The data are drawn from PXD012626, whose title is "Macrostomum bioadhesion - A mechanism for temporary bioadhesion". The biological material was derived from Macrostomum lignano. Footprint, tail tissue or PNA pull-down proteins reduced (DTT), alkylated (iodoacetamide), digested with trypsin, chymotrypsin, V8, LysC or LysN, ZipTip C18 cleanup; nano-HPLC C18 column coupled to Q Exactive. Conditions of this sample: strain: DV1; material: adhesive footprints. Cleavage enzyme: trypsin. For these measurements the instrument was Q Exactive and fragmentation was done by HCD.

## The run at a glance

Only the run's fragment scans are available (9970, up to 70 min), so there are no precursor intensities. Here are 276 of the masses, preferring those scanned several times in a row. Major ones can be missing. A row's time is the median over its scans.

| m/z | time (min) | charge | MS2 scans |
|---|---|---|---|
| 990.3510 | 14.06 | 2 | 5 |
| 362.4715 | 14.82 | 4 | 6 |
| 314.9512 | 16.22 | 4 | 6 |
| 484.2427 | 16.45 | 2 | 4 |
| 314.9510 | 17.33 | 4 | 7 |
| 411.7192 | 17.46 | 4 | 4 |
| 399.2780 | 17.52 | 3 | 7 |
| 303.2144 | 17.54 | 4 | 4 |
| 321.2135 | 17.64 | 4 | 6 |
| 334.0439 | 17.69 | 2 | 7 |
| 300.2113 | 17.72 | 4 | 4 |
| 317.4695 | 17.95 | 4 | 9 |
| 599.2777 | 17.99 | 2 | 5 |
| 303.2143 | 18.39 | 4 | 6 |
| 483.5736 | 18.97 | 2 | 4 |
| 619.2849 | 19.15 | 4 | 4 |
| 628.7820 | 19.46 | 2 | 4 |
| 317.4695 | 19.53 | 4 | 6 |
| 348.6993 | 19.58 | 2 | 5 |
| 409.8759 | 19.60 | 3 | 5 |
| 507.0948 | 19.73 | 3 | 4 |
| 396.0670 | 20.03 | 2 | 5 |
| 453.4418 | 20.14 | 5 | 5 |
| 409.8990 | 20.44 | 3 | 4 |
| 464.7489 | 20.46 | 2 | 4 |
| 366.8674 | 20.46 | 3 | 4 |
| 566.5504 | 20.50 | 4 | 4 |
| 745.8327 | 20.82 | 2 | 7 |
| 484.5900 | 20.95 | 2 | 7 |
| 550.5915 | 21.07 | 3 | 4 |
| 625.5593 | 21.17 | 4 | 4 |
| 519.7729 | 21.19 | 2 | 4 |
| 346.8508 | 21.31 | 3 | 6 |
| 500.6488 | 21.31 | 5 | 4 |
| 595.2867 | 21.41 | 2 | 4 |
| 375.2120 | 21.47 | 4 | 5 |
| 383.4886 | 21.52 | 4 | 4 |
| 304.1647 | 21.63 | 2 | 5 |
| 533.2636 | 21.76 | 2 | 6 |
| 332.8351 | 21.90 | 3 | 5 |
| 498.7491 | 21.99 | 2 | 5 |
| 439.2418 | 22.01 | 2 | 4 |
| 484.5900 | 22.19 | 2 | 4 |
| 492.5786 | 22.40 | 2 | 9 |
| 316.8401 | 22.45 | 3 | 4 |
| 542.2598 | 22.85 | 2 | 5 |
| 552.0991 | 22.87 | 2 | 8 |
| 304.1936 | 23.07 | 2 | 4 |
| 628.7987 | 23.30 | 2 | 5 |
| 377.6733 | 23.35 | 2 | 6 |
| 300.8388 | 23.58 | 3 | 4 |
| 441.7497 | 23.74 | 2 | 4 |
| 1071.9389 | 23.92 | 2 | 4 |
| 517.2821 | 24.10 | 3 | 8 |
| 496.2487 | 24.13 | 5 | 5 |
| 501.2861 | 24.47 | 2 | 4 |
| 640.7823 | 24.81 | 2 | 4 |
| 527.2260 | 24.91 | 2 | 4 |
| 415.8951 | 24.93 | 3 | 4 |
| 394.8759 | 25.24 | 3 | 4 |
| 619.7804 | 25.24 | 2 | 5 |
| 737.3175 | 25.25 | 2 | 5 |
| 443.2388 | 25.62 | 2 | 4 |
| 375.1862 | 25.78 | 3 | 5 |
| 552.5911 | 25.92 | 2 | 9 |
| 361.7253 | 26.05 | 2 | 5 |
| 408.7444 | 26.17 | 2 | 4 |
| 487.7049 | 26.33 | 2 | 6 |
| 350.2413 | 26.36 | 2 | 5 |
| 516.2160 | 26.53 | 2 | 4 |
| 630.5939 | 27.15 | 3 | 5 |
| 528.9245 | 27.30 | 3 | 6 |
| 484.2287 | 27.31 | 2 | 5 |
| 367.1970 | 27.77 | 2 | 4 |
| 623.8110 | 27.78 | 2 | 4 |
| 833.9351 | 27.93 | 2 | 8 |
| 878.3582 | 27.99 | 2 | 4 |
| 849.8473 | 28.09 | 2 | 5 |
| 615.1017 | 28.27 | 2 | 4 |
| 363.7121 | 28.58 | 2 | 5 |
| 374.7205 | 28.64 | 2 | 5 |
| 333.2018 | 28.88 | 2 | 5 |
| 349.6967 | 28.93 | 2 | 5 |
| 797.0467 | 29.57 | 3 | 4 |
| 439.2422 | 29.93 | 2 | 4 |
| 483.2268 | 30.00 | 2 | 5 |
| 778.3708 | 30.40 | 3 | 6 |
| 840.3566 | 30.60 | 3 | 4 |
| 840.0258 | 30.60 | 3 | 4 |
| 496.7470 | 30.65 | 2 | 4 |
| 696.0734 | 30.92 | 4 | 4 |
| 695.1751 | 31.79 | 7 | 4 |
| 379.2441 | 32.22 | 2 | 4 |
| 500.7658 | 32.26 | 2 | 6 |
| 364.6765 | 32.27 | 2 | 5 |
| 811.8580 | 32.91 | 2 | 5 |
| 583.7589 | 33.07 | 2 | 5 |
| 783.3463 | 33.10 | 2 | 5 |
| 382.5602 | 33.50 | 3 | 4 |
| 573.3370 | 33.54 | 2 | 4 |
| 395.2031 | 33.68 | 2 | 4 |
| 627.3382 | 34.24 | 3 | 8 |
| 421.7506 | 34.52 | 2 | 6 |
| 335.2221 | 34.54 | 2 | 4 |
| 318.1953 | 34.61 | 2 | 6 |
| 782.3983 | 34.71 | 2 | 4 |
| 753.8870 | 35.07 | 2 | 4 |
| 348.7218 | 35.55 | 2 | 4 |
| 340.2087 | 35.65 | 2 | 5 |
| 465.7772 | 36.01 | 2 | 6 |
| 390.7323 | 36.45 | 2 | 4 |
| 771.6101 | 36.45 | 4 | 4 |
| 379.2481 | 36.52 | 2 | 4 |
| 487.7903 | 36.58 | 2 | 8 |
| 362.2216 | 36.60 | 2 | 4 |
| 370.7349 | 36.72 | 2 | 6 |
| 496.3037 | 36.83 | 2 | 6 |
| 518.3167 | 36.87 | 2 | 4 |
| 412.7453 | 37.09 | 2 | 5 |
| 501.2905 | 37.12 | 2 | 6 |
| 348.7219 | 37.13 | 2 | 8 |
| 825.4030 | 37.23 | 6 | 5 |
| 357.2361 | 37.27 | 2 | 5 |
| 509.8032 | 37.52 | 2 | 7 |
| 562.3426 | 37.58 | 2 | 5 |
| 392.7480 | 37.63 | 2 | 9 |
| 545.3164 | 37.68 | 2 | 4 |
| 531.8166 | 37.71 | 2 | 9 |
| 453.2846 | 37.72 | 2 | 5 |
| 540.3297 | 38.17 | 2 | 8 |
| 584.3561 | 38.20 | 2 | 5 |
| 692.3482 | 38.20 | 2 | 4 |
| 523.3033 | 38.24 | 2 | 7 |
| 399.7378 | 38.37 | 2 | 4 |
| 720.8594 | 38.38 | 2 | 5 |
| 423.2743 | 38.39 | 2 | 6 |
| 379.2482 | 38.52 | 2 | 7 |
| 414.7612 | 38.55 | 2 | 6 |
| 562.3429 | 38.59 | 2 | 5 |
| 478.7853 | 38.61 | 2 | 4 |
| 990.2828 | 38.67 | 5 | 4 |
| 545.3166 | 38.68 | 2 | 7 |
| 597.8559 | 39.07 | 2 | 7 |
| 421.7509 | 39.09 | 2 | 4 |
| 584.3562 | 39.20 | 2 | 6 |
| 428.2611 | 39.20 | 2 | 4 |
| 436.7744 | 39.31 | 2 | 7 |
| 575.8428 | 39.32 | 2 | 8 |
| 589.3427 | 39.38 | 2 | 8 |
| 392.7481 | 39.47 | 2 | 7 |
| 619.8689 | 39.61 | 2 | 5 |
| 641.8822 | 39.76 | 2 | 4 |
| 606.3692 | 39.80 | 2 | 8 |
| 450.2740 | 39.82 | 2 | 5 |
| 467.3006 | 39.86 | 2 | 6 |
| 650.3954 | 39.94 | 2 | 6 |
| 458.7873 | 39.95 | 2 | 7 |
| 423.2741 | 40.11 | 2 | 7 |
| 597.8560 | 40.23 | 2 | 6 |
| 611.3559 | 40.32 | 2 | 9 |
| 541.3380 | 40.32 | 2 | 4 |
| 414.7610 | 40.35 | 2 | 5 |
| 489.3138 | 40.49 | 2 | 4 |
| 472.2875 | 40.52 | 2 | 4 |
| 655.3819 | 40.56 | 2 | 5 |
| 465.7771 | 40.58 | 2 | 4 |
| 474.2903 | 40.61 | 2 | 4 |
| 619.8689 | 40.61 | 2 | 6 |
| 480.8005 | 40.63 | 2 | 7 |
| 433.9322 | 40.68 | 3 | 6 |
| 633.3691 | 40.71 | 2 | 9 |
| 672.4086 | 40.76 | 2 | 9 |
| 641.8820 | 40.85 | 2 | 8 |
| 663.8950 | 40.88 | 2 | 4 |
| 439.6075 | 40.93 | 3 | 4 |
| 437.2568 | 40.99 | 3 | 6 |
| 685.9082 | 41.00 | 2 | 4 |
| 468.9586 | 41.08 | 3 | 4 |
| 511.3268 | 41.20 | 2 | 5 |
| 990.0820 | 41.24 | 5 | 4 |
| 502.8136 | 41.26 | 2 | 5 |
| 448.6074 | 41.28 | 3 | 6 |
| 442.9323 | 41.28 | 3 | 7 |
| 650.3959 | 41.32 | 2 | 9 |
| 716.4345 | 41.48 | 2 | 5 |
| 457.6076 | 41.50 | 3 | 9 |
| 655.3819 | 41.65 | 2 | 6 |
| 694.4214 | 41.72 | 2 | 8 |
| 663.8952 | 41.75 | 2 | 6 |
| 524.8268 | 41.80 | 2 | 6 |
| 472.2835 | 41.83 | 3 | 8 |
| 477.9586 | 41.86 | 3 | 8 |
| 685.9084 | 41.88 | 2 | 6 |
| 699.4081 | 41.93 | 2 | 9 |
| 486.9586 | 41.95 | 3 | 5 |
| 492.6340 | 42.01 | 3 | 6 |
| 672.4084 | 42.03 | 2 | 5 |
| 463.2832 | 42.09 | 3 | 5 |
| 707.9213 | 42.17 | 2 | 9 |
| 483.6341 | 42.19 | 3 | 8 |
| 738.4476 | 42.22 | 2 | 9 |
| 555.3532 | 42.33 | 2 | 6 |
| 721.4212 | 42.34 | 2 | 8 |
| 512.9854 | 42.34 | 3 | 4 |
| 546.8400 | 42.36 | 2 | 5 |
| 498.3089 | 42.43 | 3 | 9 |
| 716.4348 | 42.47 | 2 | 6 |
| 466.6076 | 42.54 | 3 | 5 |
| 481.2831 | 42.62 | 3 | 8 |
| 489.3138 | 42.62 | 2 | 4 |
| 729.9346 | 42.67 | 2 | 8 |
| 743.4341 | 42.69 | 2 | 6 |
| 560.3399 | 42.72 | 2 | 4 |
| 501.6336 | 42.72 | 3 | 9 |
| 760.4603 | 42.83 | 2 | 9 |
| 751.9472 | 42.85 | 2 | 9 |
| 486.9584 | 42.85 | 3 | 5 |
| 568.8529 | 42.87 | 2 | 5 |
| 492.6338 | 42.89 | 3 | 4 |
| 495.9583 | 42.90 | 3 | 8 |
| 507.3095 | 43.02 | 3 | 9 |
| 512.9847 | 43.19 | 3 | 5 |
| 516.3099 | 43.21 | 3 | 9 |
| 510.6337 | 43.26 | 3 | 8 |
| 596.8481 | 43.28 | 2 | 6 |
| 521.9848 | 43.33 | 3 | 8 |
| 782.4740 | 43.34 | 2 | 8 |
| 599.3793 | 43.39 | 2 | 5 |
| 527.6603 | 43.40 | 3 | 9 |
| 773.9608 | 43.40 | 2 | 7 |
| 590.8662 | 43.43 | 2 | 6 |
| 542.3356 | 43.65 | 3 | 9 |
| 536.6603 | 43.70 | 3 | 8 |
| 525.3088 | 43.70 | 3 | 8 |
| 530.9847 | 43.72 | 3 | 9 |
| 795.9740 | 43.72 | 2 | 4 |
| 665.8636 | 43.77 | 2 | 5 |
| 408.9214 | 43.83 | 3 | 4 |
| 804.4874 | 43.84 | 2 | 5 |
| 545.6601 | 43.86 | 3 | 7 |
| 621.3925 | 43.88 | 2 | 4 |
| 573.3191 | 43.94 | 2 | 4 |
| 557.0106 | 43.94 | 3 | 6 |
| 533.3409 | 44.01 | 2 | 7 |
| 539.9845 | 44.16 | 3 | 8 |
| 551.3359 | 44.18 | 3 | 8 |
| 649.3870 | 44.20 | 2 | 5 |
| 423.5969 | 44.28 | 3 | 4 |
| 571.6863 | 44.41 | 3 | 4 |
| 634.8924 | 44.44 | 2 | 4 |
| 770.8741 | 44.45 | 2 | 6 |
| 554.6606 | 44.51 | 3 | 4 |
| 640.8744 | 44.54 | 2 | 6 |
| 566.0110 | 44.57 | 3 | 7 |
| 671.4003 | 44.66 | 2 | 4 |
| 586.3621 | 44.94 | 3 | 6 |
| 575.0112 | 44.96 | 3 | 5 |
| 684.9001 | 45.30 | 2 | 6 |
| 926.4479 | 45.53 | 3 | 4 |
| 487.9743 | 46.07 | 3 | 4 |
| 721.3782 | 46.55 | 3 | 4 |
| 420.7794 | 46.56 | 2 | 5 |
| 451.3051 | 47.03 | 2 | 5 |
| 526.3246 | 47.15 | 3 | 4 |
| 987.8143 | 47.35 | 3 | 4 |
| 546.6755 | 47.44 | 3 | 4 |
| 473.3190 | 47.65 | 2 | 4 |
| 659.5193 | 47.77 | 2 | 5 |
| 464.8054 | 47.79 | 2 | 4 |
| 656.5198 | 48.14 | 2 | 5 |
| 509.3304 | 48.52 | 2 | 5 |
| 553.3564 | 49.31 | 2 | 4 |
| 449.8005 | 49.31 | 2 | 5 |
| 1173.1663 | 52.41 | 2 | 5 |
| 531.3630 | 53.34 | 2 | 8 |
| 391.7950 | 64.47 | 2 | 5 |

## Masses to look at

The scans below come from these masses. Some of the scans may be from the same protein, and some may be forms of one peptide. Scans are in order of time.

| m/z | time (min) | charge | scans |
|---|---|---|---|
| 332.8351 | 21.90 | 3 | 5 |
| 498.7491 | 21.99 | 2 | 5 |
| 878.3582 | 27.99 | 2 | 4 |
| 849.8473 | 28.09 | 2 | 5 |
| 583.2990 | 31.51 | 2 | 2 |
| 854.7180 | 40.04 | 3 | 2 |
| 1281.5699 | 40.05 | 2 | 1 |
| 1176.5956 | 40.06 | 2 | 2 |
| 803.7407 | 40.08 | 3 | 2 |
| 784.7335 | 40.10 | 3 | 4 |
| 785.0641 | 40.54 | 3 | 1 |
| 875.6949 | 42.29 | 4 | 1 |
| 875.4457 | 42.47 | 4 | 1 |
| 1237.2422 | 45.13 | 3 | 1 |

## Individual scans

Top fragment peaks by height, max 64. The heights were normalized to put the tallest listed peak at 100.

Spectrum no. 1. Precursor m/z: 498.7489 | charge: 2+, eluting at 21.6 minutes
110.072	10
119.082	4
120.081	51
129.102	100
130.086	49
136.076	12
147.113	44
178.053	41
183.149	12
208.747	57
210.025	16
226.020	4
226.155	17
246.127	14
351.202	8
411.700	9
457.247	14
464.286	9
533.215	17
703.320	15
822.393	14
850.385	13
Fragment ions:
  120.081 Imm-F
  129.102 y1-H2O
  130.086 y1-NH3
  147.113 y1
  351.202 y3
  464.286 y4
  533.215 b4
  703.320 b6
  822.393 a7
  850.385 b7
Peptide matches:
1) TC(+57.02)RDLGFK | secure, 99%

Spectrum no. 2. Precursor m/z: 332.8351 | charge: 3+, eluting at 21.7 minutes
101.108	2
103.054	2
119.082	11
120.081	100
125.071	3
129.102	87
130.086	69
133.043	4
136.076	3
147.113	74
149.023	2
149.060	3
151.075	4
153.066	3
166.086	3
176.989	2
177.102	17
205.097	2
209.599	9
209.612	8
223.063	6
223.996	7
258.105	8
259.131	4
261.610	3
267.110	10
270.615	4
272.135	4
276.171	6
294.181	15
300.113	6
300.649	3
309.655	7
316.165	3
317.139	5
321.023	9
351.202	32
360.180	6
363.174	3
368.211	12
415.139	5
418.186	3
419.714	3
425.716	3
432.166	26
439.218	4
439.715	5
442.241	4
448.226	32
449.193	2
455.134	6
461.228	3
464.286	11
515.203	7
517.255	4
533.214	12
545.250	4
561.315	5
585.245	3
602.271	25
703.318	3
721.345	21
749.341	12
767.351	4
Same neutral mass as scan 1, at another charge and at about the same time. Recurring here: scan 1's b4, b6, y1, y3 and y4.
Fragment ions:
  101.108 Imm-K
  120.081 Imm-F
  129.102 y1-H2O
  130.086 y1-NH3
  133.043 Imm-C(cam)
  147.113 y1
  177.102 int GF-CO
  205.097 int GF
  209.599 b3++
  258.105 b4-H2O++
  267.110 b4++
  272.135 int RD
  276.171 y2-H2O
  294.181 y2
  317.139 int C(+57.02)R
  351.202 y3
  368.211 y6++
  418.186 b3
  432.166 int C(+57.02)RD
  439.218 y7-H2O++
  439.715 y7-NH3++
  442.241 int RDLG
  448.226 y7++
  464.286 y4
  515.203 b4-H2O
  533.214 b4
  545.250 int C(+57.02)RDL
  703.318 b6
Peptide matches:
1) TC(+57.02)RDLGFK | secure, 99%

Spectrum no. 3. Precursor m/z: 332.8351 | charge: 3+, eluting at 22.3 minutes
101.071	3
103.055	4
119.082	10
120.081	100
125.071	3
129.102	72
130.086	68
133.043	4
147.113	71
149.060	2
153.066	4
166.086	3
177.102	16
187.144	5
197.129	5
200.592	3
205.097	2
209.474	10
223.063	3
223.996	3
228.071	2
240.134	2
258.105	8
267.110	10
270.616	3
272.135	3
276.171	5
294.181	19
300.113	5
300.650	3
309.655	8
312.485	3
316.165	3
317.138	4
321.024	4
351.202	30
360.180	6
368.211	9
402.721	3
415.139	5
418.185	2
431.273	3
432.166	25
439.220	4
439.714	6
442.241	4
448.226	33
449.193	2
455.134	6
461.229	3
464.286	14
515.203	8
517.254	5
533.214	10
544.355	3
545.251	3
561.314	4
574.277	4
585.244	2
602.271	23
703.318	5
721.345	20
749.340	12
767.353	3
The same precursor as scan 2. Shared peaks include scan 2's b4++, b6, y1, y2, y3, y4, y6++ and y7++.
Fragment ions:
  120.081 Imm-F
  129.102 y1-H2O
  130.086 y1-NH3
  133.043 Imm-C(cam)
  147.113 y1
  177.102 int GF-CO
  200.592 b3-H2O++
  205.097 int GF
  258.105 b4-H2O++
  267.110 b4++
  272.135 int RD
  276.171 y2-H2O
  294.181 y2
  317.138 int C(+57.02)R
  351.202 y3
  368.211 y6++
  418.185 b3
  432.166 int C(+57.02)RD
  439.220 y7-H2O++
  439.714 y7-NH3++
  442.241 int RDLG
  448.226 y7++
  464.286 y4
  515.203 b4-H2O
  533.214 b4
  545.251 int C(+57.02)RDL
  703.318 b6
Peptide matches:
1) TC(+57.02)RDLGFK | secure, 99%

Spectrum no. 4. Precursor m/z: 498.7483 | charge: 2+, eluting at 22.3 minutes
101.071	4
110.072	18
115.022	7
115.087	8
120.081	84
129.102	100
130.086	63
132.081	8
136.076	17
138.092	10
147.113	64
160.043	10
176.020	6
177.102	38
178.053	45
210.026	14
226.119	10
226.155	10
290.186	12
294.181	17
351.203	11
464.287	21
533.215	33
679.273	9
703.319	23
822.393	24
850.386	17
Same precursor as scan 1. Recurring here: that scan's b4, b6, b7, y1, y3 and y4.
Fragment ions:
  120.081 Imm-F
  129.102 y1-H2O
  130.086 y1-NH3
  147.113 y1
  294.181 y2
  351.203 y3
  464.287 y4
  533.215 b4
  703.319 b6
  822.393 a7
  850.386 b7
Peptide matches:
1) TC(+57.02)RDLGFK | secure, 98%

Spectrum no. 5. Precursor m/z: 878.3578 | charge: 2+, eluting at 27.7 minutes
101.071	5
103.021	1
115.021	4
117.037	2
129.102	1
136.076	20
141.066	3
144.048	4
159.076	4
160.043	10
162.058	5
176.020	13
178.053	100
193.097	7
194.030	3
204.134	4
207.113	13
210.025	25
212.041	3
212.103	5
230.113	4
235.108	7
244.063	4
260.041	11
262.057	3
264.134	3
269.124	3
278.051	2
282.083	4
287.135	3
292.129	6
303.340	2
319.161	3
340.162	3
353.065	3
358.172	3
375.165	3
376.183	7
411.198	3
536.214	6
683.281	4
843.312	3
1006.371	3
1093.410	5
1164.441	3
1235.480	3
Fragment ions:
  101.071 Imm-Q
  129.102 y1-H2O
  136.076 Imm-Y
  207.113 a2
  212.103 int AGT-H2O
  230.113 int AGT
  235.108 b2
  264.134 a3
  269.124 int GTQ-H2O
  287.135 int GTQ
  292.129 b3
  319.161 y2
  358.172 y3-H2O
  375.165 b4-H2O
  376.183 y3
  536.214 y4
  683.281 y5
  843.312 y6
  1006.371 y7
  1093.410 y8
  1164.441 y9
  1235.480 y10
Peptide matches:
1) YAGTQAASYC(+57.02)FC(+57.02)GD(+57.02)K | uncertain, 45%
2) YAGTQAASYC(+57.02)FC(+57.02)GDK(+57.02) | outside chance, 30%
3) none of these | outside chance, 25%
The doubt is over which residue is modified.

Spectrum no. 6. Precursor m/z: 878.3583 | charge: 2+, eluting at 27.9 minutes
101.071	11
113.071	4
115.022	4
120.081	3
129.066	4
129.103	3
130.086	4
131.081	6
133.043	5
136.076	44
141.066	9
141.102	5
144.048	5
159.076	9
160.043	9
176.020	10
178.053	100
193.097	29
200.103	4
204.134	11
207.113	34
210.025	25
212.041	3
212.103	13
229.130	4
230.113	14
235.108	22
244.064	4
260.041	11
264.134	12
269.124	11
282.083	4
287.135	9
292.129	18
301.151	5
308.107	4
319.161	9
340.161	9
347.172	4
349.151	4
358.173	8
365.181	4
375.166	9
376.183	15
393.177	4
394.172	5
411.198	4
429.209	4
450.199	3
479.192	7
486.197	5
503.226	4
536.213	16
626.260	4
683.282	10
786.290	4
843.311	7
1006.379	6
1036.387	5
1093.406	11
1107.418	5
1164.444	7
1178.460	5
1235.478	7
Fragment ions:
  101.071 Imm-Q
  120.081 Imm-F
  129.103 y1-H2O
  130.086 y1-NH3
  133.043 Imm-C(cam)
  136.076 Imm-Y
  207.113 a2
  212.103 int AGT-H2O
  230.113 int AGT
  235.108 b2
  264.134 a3
  269.124 int GTQ-H2O
  287.135 int GTQ
  292.129 b3
  301.151 y2-H2O
  319.161 y2
  358.173 y3-H2O
  365.181 a4
  375.166 b4-H2O
  376.183 y3
  393.177 b4
  503.226 b5-H2O
  536.213 y4
  683.282 y5
  843.311 y6
  1006.379 y7
  1093.406 y8
  1164.444 y9
  1235.478 y10
Peptide matches:
1) YAGTQAASYC(+57.02)FC(+57.02)GD(+57.02)K | favoured, 70%
2) YAGTQAASYC(+57.02)FC(+57.02)GDK(+57.02) | outside chance, 5%
3) none of these | outside chance, 25%
The doubt is over which residue is modified.

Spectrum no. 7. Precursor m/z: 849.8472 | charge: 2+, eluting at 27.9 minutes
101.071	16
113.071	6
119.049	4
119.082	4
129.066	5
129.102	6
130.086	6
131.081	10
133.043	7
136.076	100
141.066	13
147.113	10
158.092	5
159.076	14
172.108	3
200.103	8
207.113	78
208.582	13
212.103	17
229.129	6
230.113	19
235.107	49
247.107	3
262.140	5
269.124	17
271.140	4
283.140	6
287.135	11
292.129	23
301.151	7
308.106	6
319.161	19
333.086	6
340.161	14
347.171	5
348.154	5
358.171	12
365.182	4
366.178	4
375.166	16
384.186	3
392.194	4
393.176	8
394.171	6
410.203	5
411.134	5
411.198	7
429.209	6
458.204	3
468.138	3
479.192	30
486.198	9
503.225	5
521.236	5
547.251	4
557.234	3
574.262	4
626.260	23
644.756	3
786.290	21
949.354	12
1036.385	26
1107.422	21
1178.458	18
Fragment ions:
  101.071 Imm-Q
  129.066 int AG
  129.102 y1-H2O
  130.086 y1-NH3
  131.081 int GT-CO
  133.043 Imm-C(cam)
  136.076 Imm-Y
  141.066 int GT-H2O
  147.113 y1
  159.076 int GT
  172.108 int QA-CO
  200.103 int QA
  207.113 a2
  212.103 int TQ-H2O
  230.113 int TQ
  235.107 b2
  262.140 y2
  269.124 int GTQ-H2O
  271.140 int QAA
  287.135 int GTQ
  292.129 b3
  301.151 y3-H2O
  308.106 int C(+57.02)F
  319.161 y3
  333.086 int C(+57.02)GD
  358.171 int AGTQ
  365.182 a4
  375.166 b4-H2O
  393.176 b4
  411.134 int SYC(+57.02)
  468.138 int C(+57.02)FC(+57.02)
  479.192 y4
  503.225 b5-H2O
  521.236 b5
  574.262 b6-H2O
  626.260 y5
  644.756 y11-H2O++
  786.290 y6
  949.354 y7
  1036.385 y8
  1107.422 y9
  1178.458 y10
Peptide matches:
1) YAGTQAASYC(+57.02)FC(+57.02)GDK | secure, 99%

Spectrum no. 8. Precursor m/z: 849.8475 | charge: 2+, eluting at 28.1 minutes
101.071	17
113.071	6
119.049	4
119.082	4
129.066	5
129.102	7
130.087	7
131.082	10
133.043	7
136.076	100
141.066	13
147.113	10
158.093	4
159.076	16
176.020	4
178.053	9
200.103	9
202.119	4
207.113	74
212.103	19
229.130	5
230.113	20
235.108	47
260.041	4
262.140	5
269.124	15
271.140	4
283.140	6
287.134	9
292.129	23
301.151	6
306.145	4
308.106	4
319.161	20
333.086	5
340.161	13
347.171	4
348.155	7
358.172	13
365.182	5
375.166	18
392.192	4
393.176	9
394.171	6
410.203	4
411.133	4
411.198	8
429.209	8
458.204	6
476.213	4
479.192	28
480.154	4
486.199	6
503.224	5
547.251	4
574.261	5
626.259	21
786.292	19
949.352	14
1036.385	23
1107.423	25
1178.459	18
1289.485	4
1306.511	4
The same precursor as scan 7 and at about the same time. Shared peaks include that scan's y3, y4, y5, y6, y7, y8, y9 and y10.
Fragment ions:
  101.071 Imm-Q
  129.066 int AG
  129.102 y1-H2O
  130.087 y1-NH3
  131.082 int GT-CO
  133.043 Imm-C(cam)
  136.076 Imm-Y
  141.066 int GT-H2O
  147.113 y1
  159.076 int GT
  200.103 int QA
  202.119 int TQ-CO
  207.113 a2
  212.103 int TQ-H2O
  230.113 int TQ
  235.108 b2
  262.140 y2
  269.124 int GTQ-H2O
  271.140 int QAA
  287.134 int GTQ
  292.129 b3
  301.151 y3-H2O
  308.106 int C(+57.02)F
  319.161 y3
  333.086 int C(+57.02)GD
  358.172 int AGTQ
  365.182 a4
  375.166 b4-H2O
  393.176 b4
  411.133 int SYC(+57.02)
  479.192 y4
  480.154 int FC(+57.02)GD
  503.224 b5-H2O
  574.261 b6-H2O
  626.259 y5
  786.292 y6
  949.352 y7
  1036.385 y8
  1107.423 y9
  1178.459 y10
  1289.485 y11-NH3
  1306.511 y11
Peptide matches:
1) YAGTQAASYC(+57.02)FC(+57.02)GDK | secure, 99%

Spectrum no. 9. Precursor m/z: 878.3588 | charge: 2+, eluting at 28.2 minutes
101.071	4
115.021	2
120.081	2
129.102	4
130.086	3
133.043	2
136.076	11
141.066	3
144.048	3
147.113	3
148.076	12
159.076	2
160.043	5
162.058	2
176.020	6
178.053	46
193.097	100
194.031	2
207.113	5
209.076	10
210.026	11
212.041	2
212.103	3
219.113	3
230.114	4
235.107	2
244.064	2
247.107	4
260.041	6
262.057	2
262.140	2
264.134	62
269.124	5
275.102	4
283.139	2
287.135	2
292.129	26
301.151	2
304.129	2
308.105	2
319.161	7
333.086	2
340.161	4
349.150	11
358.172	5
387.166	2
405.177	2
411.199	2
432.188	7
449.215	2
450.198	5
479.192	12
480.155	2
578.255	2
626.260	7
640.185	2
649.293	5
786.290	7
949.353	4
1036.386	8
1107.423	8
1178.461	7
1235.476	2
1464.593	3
Against scan 8, the neutral mass is about 57.02 Da heavier. Recurring here: scan 8's y3, y4, y5, y6, y7, y8, y9 and y10. Shifted by that mass: scan 8's b2 to 292.129, b3 to 349.150, b4 to 450.198.
Fragment ions:
  101.071 Imm-Q
  120.081 Imm-F
  129.102 y1-H2O
  130.086 y1-NH3
  133.043 Imm-C(cam)
  136.076 Imm-Y
  141.066 int GT-H2O
  147.113 y1
  159.076 int GT
  193.097 a1
  212.103 int TQ-H2O
  230.114 int TQ
  262.140 y2
  264.134 a2
  269.124 int GTQ-H2O
  287.135 int GTQ
  292.129 b2
  301.151 y3-H2O
  308.105 int C(+57.02)F
  319.161 y3
  333.086 int C(+57.02)GD
  349.150 b3
  358.172 int AGTQ
  432.188 b4-H2O
  450.198 b4
  479.192 y4
  480.155 int FC(+57.02)GD
  578.255 b5
  626.260 y5
  649.293 b6
  786.290 y6
  949.353 y7
  1036.386 y8
  1107.423 y9
  1178.461 y10
  1464.593 y13
Peptide matches:
1) (+57.02)-YAGTQAASYC(+57.02)FC(+57.02)GDK | favoured, 70%
2) none of these | outside chance, 30%

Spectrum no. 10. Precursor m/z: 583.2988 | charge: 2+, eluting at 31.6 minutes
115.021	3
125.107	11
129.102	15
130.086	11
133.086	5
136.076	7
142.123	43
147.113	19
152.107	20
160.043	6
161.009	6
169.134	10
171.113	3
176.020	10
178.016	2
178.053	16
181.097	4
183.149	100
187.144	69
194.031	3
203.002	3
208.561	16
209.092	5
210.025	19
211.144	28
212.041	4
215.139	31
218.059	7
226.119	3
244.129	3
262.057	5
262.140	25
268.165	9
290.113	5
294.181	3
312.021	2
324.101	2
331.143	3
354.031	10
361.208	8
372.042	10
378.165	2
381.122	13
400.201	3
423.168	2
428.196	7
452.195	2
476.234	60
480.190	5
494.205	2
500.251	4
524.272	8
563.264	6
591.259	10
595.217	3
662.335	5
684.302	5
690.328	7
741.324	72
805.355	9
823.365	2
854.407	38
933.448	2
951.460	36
Fragment ions:
  129.102 y1-H2O
  130.086 y1-NH3
  136.076 Imm-Y
  147.113 y1
  171.113 int LG
  183.149 int PL-CO
  187.144 a2
  211.144 int PL
  215.139 b2
  218.059 int GC(+57.02)
  244.129 y2-H2O
  262.140 y2
  268.165 int PLG
  294.181 b3-H2O
  324.101 int C(+57.02)Y
  331.143 int LGC(+57.02)
  361.208 y3
  378.165 int YVD
  381.122 int GC(+57.02)Y
  423.168 int C(+57.02)YV
  428.196 int PLGC(+57.02)
  476.234 y8++
  480.190 int GC(+57.02)YV
  494.205 int LGC(+57.02)Y
  524.272 y4
  591.259 int PLGC(+57.02)Y
  684.302 y5
  690.328 int PLGC(+57.02)YV
  741.324 y6
  854.407 y7
  933.448 y8-H2O
  951.460 y8
Peptide matches:
1) LTPLGC(+57.02)YVDK | secure, 99%

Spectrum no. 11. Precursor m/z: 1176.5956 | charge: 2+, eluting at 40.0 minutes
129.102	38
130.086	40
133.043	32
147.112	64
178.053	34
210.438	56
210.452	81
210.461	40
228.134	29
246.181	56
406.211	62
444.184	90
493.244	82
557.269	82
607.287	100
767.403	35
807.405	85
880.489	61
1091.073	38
Fragment ions:
  129.102 y1-H2O
  130.086 y1-NH3
  133.043 Imm-C(cam)
  147.112 y1
  228.134 int IN
  246.181 y2
  406.211 y3
  444.184 b4
  493.244 y4
  557.269 b5
  607.287 y5
  767.403 b7
  807.405 y7
  880.489 b8
Peptide matches:
1) GDRDLPILSFSGSTVSINSC(+57.02)VK | probable, 90%

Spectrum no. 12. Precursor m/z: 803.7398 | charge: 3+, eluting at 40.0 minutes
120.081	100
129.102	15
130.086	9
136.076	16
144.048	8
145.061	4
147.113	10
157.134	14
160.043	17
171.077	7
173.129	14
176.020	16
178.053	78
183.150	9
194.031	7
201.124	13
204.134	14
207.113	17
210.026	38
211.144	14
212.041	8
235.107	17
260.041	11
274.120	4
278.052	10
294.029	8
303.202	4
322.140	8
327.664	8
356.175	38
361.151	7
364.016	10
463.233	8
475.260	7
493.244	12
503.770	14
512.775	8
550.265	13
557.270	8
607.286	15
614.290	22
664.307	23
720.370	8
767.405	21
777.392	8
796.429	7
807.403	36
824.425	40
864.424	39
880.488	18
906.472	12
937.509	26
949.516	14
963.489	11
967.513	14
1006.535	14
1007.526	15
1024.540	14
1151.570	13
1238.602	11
Against scan 11, the neutral mass is about 57.02 Da heavier. The peaks in common include that scan's y1, y4, y5 and y7. Shifted by that mass: that scan's b5 to 614.290, b7 to 824.425, b8 to 937.509.
Fragment ions:
  120.081 Imm-F
  129.102 y1-H2O
  130.086 y1-NH3
  145.061 int SG
  147.113 y1
  173.129 int LS-CO
  183.150 int LP-CO
  201.124 int LS
  207.113 int SF-CO
  211.144 int LP
  235.107 int SF
  322.140 int SFS
  356.175 b6++
  493.244 y4
  503.770 b9-H2O++
  512.775 b9++
  607.286 y5
  614.290 b5
  720.370 y6
  796.429 a7
  807.403 y7
  824.425 b7
  906.472 y8
  937.509 b8
  1006.535 b9-H2O
  1007.526 y9
  1024.540 b9
  1151.570 y11
  1238.602 y12
Peptide matches:
1) (+57.02)-GDRDLPILSFSGSTVSINSC(+57.02)VK | uncertain, 60%
2) none of these | uncertain, 40%

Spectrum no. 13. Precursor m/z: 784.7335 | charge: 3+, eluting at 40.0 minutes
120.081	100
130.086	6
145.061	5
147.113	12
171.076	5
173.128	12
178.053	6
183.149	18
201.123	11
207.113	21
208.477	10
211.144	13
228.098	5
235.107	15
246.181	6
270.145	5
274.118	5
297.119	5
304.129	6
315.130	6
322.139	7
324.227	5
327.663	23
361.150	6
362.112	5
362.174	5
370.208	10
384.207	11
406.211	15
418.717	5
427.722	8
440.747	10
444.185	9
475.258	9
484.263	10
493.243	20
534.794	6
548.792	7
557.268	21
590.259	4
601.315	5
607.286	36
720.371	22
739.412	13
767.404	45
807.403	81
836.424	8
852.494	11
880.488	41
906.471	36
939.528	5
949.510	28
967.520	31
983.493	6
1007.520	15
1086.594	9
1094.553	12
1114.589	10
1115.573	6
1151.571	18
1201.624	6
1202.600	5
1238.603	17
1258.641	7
The same neutral mass as scan 11, in a different charge state and at about the same time. Shared peaks include that scan's b7, b8, y1, y2, y3, y4, y5 and y7.
Fragment ions:
  120.081 Imm-F
  130.086 y1-NH3
  145.061 a2
  147.113 y1
  173.128 int LS-CO
  183.149 int LP-CO
  201.123 int LS
  207.113 int SF-CO
  211.144 int LP
  235.107 int SF
  246.181 y2
  304.129 int SFS-H2O
  322.139 int SFS
  324.227 int LPI
  327.663 b6++
  362.112 int NSC(+57.02)
  384.207 b7++
  406.211 y3
  440.747 b8++
  444.185 b4
  475.258 b9-H2O++
  484.263 b9++
  493.243 y4
  548.792 b10-H2O++
  557.268 b5
  590.259 y5-NH3
  601.315 b11++
  607.286 y5
  720.371 y6
  739.412 a7
  767.404 b7
  807.403 y7
  852.494 a8
  880.488 b8
  906.471 y8
  939.528 a9
  949.510 b9-H2O
  967.520 b9
  1007.520 y9
  1086.594 a10
  1094.553 y10
  1114.589 b10
  1151.571 y11
  1201.624 b11
  1238.603 y12
  1258.641 b12
Peptide matches:
1) GDRDLPILSFSGSTVSINSC(+57.02)VK | secure, 99%

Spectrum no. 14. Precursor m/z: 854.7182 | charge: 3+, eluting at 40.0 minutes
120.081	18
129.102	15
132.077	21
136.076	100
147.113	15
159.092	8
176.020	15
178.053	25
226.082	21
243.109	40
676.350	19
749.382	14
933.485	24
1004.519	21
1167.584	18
Fragment ions:
  129.102 y1-H2O
  136.076 Imm-Y
  147.113 y1
  159.092 Imm-W
  226.082 b2-NH3
  243.109 b2
  676.350 y6
  933.485 y9
  1004.519 y10
  1167.584 y11
Peptide matches:
1) NQMC(+57.02)GGGWYNNLYASGITVEEAK | probable, 90%

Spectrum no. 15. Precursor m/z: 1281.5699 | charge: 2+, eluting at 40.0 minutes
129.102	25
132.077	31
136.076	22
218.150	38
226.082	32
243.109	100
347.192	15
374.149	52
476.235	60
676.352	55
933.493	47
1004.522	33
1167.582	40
Same neutral mass as scan 14, in a different charge state and at about the same time. The peaks in common include scan 14's b2, y6, y9, y10 and y11.
Fragment ions:
  129.102 y1-H2O
  136.076 Imm-Y
  218.150 y2
  226.082 b2-NH3
  243.109 b2
  347.192 y3
  374.149 b3
  476.235 y4
  676.352 y6
  933.493 y9
  1004.522 y10
  1167.582 y11
Peptide matches:
1) NQMC(+57.02)GGGWYNNLYASGITVEEAK | probable, 90%

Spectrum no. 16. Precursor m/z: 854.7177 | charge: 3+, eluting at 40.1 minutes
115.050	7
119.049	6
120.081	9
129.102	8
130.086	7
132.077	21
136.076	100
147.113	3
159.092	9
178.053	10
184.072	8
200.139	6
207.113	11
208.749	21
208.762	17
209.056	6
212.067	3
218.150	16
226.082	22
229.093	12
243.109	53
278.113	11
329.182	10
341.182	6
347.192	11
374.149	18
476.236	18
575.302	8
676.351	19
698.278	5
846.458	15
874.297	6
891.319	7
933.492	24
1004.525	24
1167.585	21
Same precursor as scan 14 and at about the same time. Recurring here: that scan's b2, y1, y6, y9, y10 and y11.
Fragment ions:
  115.050 int GG
  129.102 y1-H2O
  130.086 y1-NH3
  136.076 Imm-Y
  147.113 y1
  159.092 Imm-W
  200.139 y2-H2O
  218.150 y2
  226.082 b2-NH3
  229.093 int NN
  243.109 b2
  278.113 int YN
  329.182 y3-H2O
  347.192 y3
  374.149 b3
  476.236 y4
  575.302 y5
  676.351 y6
  846.458 y8
  874.297 b8-NH3
  891.319 b8
  933.492 y9
  1004.525 y10
  1167.585 y11
Peptide matches:
1) NQMC(+57.02)GGGWYNNLYASGITVEEAK | secure, 99%

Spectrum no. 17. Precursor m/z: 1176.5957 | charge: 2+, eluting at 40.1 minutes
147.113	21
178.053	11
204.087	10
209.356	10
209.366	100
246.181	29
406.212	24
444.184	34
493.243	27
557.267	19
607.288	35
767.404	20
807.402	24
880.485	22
Same precursor as scan 11 and at about the same time. Recurring here: scan 11's b7, b8, y1, y2, y3, y4, y5 and y7.
Fragment ions:
  147.113 y1
  246.181 y2
  406.212 y3
  444.184 b4
  493.243 y4
  557.267 b5
  607.288 y5
  767.404 b7
  807.402 y7
  880.485 b8
Peptide matches:
1) GDRDLPILSFSGSTVSINSC(+57.02)VK | probable, 90%

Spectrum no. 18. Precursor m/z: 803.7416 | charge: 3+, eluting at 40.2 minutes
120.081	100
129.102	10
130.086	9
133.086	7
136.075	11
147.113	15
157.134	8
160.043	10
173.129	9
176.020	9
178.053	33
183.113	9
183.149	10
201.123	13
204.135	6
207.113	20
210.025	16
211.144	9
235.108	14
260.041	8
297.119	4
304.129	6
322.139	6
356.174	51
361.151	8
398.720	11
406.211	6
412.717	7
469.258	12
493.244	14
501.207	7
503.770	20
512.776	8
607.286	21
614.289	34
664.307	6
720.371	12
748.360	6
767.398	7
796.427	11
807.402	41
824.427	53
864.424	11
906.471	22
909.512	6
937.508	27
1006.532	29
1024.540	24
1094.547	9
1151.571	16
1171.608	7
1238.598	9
Compared with scan 13, this peptide measures about 57.02 Da heavier. The peaks in common include that scan's y4, y5, y6, y7, y8, y10, y11 and y12. Shifted by that mass, divided by the ion's charge: scan 13's b4 to 501.207, b5 to 614.289, b6++ to 356.174, b7 to 824.427, b7++ to 412.717.
Fragment ions:
  120.081 Imm-F
  129.102 y1-H2O
  130.086 y1-NH3
  147.113 y1
  173.129 int LS-CO
  183.113 int LS-H2O
  183.149 int LP-CO
  201.123 int LS
  207.113 int SF-CO
  211.144 int LP
  235.108 int SF
  304.129 int SFS-H2O
  322.139 int SFS
  356.174 b6++
  406.211 y3
  412.717 b7++
  469.258 b8++
  493.244 y4
  501.207 b4
  503.770 b9-H2O++
  512.776 b9++
  607.286 y5
  614.289 b5
  720.371 y6
  796.427 a7
  807.402 y7
  824.427 b7
  906.471 y8
  909.512 a8
  937.508 b8
  1006.532 b9-H2O
  1024.540 b9
  1094.547 y10
  1151.571 y11
  1171.608 b10
  1238.598 y12
Peptide matches:
1) (+57.02)-GDRDLPILSFSGSTVSINSC(+57.02)VK | favoured, 70%
2) none of these | outside chance, 30%

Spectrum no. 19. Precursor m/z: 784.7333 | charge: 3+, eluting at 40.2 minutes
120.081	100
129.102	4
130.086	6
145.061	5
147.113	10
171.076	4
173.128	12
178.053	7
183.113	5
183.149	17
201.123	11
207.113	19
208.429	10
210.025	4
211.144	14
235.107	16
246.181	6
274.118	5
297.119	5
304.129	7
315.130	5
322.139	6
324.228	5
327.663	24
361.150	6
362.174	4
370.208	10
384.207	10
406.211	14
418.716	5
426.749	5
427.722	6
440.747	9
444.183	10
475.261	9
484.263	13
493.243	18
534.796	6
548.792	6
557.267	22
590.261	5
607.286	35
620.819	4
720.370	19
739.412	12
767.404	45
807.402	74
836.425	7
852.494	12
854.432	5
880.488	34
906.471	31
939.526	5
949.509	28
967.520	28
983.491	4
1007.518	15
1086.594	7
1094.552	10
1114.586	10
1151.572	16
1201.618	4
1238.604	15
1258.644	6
Same precursor as scan 13 and at about the same time. The peaks in common include that scan's y5, y6, y7, y8, y9, y10, y11 and y12.
Fragment ions:
  120.081 Imm-F
  129.102 y1-H2O
  130.086 y1-NH3
  145.061 a2
  147.113 y1
  173.128 int LS-CO
  183.113 int LS-H2O
  183.149 int LP-CO
  201.123 int LS
  207.113 int SF-CO
  211.144 int LP
  235.107 int SF
  246.181 y2
  304.129 int SFS-H2O
  322.139 int SFS
  324.228 int LPI
  327.663 b6++
  384.207 b7++
  406.211 y3
  440.747 b8++
  444.183 b4
  475.261 b9-H2O++
  484.263 b9++
  493.243 y4
  548.792 b10-H2O++
  557.267 b5
  590.261 y5-NH3
  607.286 y5
  620.819 b12-H2O++
  720.370 y6
  739.412 a7
  767.404 b7
  807.402 y7
  852.494 a8
  880.488 b8
  906.471 y8
  939.526 a9
  949.509 b9-H2O
  967.520 b9
  1007.518 y9
  1086.594 a10
  1094.552 y10
  1114.586 b10
  1151.572 y11
  1201.618 b11
  1238.604 y12
  1258.644 b12
Peptide matches:
1) GDRDLPILSFSGSTVSINSC(+57.02)VK | secure, 99%

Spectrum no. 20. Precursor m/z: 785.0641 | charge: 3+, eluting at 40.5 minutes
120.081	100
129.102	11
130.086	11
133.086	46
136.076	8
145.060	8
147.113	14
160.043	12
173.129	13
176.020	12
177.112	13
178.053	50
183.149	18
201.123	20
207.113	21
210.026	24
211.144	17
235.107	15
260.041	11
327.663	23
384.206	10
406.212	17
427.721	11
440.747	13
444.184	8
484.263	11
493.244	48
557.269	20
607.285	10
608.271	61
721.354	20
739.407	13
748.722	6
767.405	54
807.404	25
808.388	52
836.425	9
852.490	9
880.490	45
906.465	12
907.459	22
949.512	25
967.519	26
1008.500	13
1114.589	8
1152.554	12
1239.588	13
Compared with scan 13, this peptide measures about 0.99 Da heavier. Shared peaks include scan 13's b8, b8++, b9, b9++, b10, y1, y3 and y4. Shifted by that mass: scan 13's y5 to 608.271, y6 to 721.354, y7 to 808.388, y8 to 907.459, y9 to 1008.500.
Fragment ions:
  120.081 Imm-F
  129.102 y1-H2O
  130.086 y1-NH3
  145.060 a2
  147.113 y1
  173.129 int LS-CO
  183.149 int LP-CO
  201.123 int LS
  207.113 int SF-CO
  211.144 int LP
  235.107 int SF
  327.663 b6++
  384.206 b7++
  406.212 y3
  440.747 b8++
  444.184 b4
  484.263 b9++
  493.244 y4
  557.269 b5
  608.271 y5
  721.354 y6
  739.407 a7
  767.405 b7
  808.388 y7
  852.490 a8
  880.490 b8
  907.459 y8
  949.512 b9-H2O
  967.519 b9
  1008.500 y9
  1114.589 b10
  1152.554 y11
  1239.588 y12
Peptide matches:
1) GDRDLPILSFSGSTVSIN(+0.98)SC(+57.02)VK | secure, 98%

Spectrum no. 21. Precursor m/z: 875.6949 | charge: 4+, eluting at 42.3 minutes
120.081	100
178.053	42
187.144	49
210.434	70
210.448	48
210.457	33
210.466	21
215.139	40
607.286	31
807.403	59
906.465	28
Fragment ions:
  120.081 Imm-F
  187.144 a2
  215.139 b2
  607.286 y5
  807.403 y7
  906.465 y8
Peptide matches:
1) LTPLGC(+57.02)YVDKGDRDLPILSFSGSTVSINSC(+57.02)VK with an M+1 precursor | uncertain, 60%
2) none of these | uncertain, 40%

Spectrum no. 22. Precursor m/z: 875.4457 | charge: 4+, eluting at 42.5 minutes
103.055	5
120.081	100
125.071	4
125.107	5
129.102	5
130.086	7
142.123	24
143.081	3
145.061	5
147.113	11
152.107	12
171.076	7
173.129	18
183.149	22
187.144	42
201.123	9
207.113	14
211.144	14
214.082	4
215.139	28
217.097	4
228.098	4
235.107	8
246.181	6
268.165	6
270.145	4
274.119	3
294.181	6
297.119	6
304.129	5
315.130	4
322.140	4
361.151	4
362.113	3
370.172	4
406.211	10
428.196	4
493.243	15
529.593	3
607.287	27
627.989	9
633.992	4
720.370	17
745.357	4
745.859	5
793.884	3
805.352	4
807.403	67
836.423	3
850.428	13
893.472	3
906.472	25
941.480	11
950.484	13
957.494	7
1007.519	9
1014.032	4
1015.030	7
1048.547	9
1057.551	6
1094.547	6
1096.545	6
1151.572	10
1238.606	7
Compared with scan 13, the neutral mass is about 1146.58 Da heavier. The peaks in common include scan 13's y5, y6, y7, y8, y9, y10, y11 and y12. Shifted by that mass, divided by the ion's charge: scan 13's b7++ to 957.494 (b17++ here), b8++ to 1014.032 (b18++ here), b9++ to 1057.551 (b19++ here).
Fragment ions:
  120.081 Imm-F
  129.102 y1-H2O
  130.086 y1-NH3
  145.061 int SG
  147.113 y1
  173.129 int LS-CO
  183.149 int PL-CO
  187.144 a2
  201.123 int LS
  207.113 int SF-CO
  211.144 int PL
  215.139 b2
  217.097 int SF-H2O
  235.107 int SF
  246.181 y2
  268.165 int PLG
  294.181 b3-H2O
  304.129 int SFS-H2O
  322.140 int SFS
  362.113 int NSC(+57.02)
  406.211 y3
  428.196 int PLGC(+57.02)
  493.243 y4
  607.287 y5
  720.370 y6
  807.403 y7
  906.472 y8
  957.494 b17++
  1007.519 y9
  1014.032 b18++
  1048.547 b19-H2O++
  1057.551 b19++
  1094.547 y10
  1151.572 y11
  1238.606 y12
Peptide matches:
1) LTPLGC(+57.02)YVDKGDRDLPILSFSGSTVSINSC(+57.02)VK | secure, 99%

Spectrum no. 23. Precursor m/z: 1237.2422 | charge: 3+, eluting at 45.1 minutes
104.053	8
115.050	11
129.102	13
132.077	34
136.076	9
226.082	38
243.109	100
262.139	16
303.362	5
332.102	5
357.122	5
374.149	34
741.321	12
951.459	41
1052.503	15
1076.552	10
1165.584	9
Fragment ions:
  104.053 Imm-M
  115.050 int GG
  129.102 y1-H2O
  136.076 Imm-Y
  226.082 b2-NH3
  243.109 b2
  262.139 y2
  332.102 int C(+57.02)GGG
  357.122 b3-NH3
  374.149 b3
  741.321 y6
  951.459 y8
  1052.503 y9
  1165.584 y10
Peptide matches:
1) NQMC(+57.02)GGGWYNNLYASGITVEEAKLTPLGC(+57.02)YVDK with an M+1 precursor | uncertain, 55%
2) none of these | uncertain, 45%

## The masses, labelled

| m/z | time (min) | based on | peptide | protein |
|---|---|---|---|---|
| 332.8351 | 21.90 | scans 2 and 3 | TC(+57.02)RDLGFK | WSC domain-containing protein (A0A267G580) |
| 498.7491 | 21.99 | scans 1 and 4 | TC(+57.02)RDLGFK | WSC domain-containing protein (A0A267G580) |
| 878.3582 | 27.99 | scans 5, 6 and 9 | (+57.02)-YAGTQAASYC(+57.02)FC(+57.02)GDK (uncertain) | WSC domain-containing protein (A0A267G580), if the peptide is right |
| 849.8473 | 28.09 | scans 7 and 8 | YAGTQAASYC(+57.02)FC(+57.02)GDK | WSC domain-containing protein (A0A267G580) |
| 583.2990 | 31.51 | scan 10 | LTPLGC(+57.02)YVDK | WSC domain-containing protein (A0A267G580) |
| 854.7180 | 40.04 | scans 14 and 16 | NQMC(+57.02)GGGWYNNLYASGITVEEAK | WSC domain-containing protein (A0A267G580) |
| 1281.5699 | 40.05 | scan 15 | NQMC(+57.02)GGGWYNNLYASGITVEEAK | WSC domain-containing protein (A0A267G580) |
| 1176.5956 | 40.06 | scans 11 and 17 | GDRDLPILSFSGSTVSINSC(+57.02)VK | WSC domain-containing protein (A0A267G580) |
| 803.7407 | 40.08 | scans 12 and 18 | (+57.02)-GDRDLPILSFSGSTVSINSC(+57.02)VK (uncertain) | WSC domain-containing protein (A0A267G580), if the peptide is right |
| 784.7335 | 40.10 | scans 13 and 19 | GDRDLPILSFSGSTVSINSC(+57.02)VK | WSC domain-containing protein (A0A267G580) |
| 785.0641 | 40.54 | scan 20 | GDRDLPILSFSGSTVSIN(+0.98)SC(+57.02)VK | WSC domain-containing protein (A0A267G580) |
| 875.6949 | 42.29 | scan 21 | LTPLGC(+57.02)YVDKGDRDLPILSFSGSTVSINSC(+57.02)VK with an M+1 precursor (uncertain) | WSC domain-containing protein (A0A267G580), if the peptide is right |
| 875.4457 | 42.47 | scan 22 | LTPLGC(+57.02)YVDKGDRDLPILSFSGSTVSINSC(+57.02)VK | WSC domain-containing protein (A0A267G580) |
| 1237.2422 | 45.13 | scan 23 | NQMC(+57.02)GGGWYNNLYASGITVEEAKLTPLGC(+57.02)YVDK with an M+1 precursor (uncertain) | WSC domain-containing protein (A0A267G580), if the peptide is right |

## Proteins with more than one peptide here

- Scans 1, 2, 3, 4, 7, 8, 10, 11, 13, 14, 15, 16, 17, 19, 20 and 22: 6 peptides of WSC domain-containing protein (BOX15_Mlig032065g1, A0A267G580). These scans cover residues 520-597 of its 1483 residues. Scans 5, 6, 9, 12, 18, 21 and 23 may belong here too.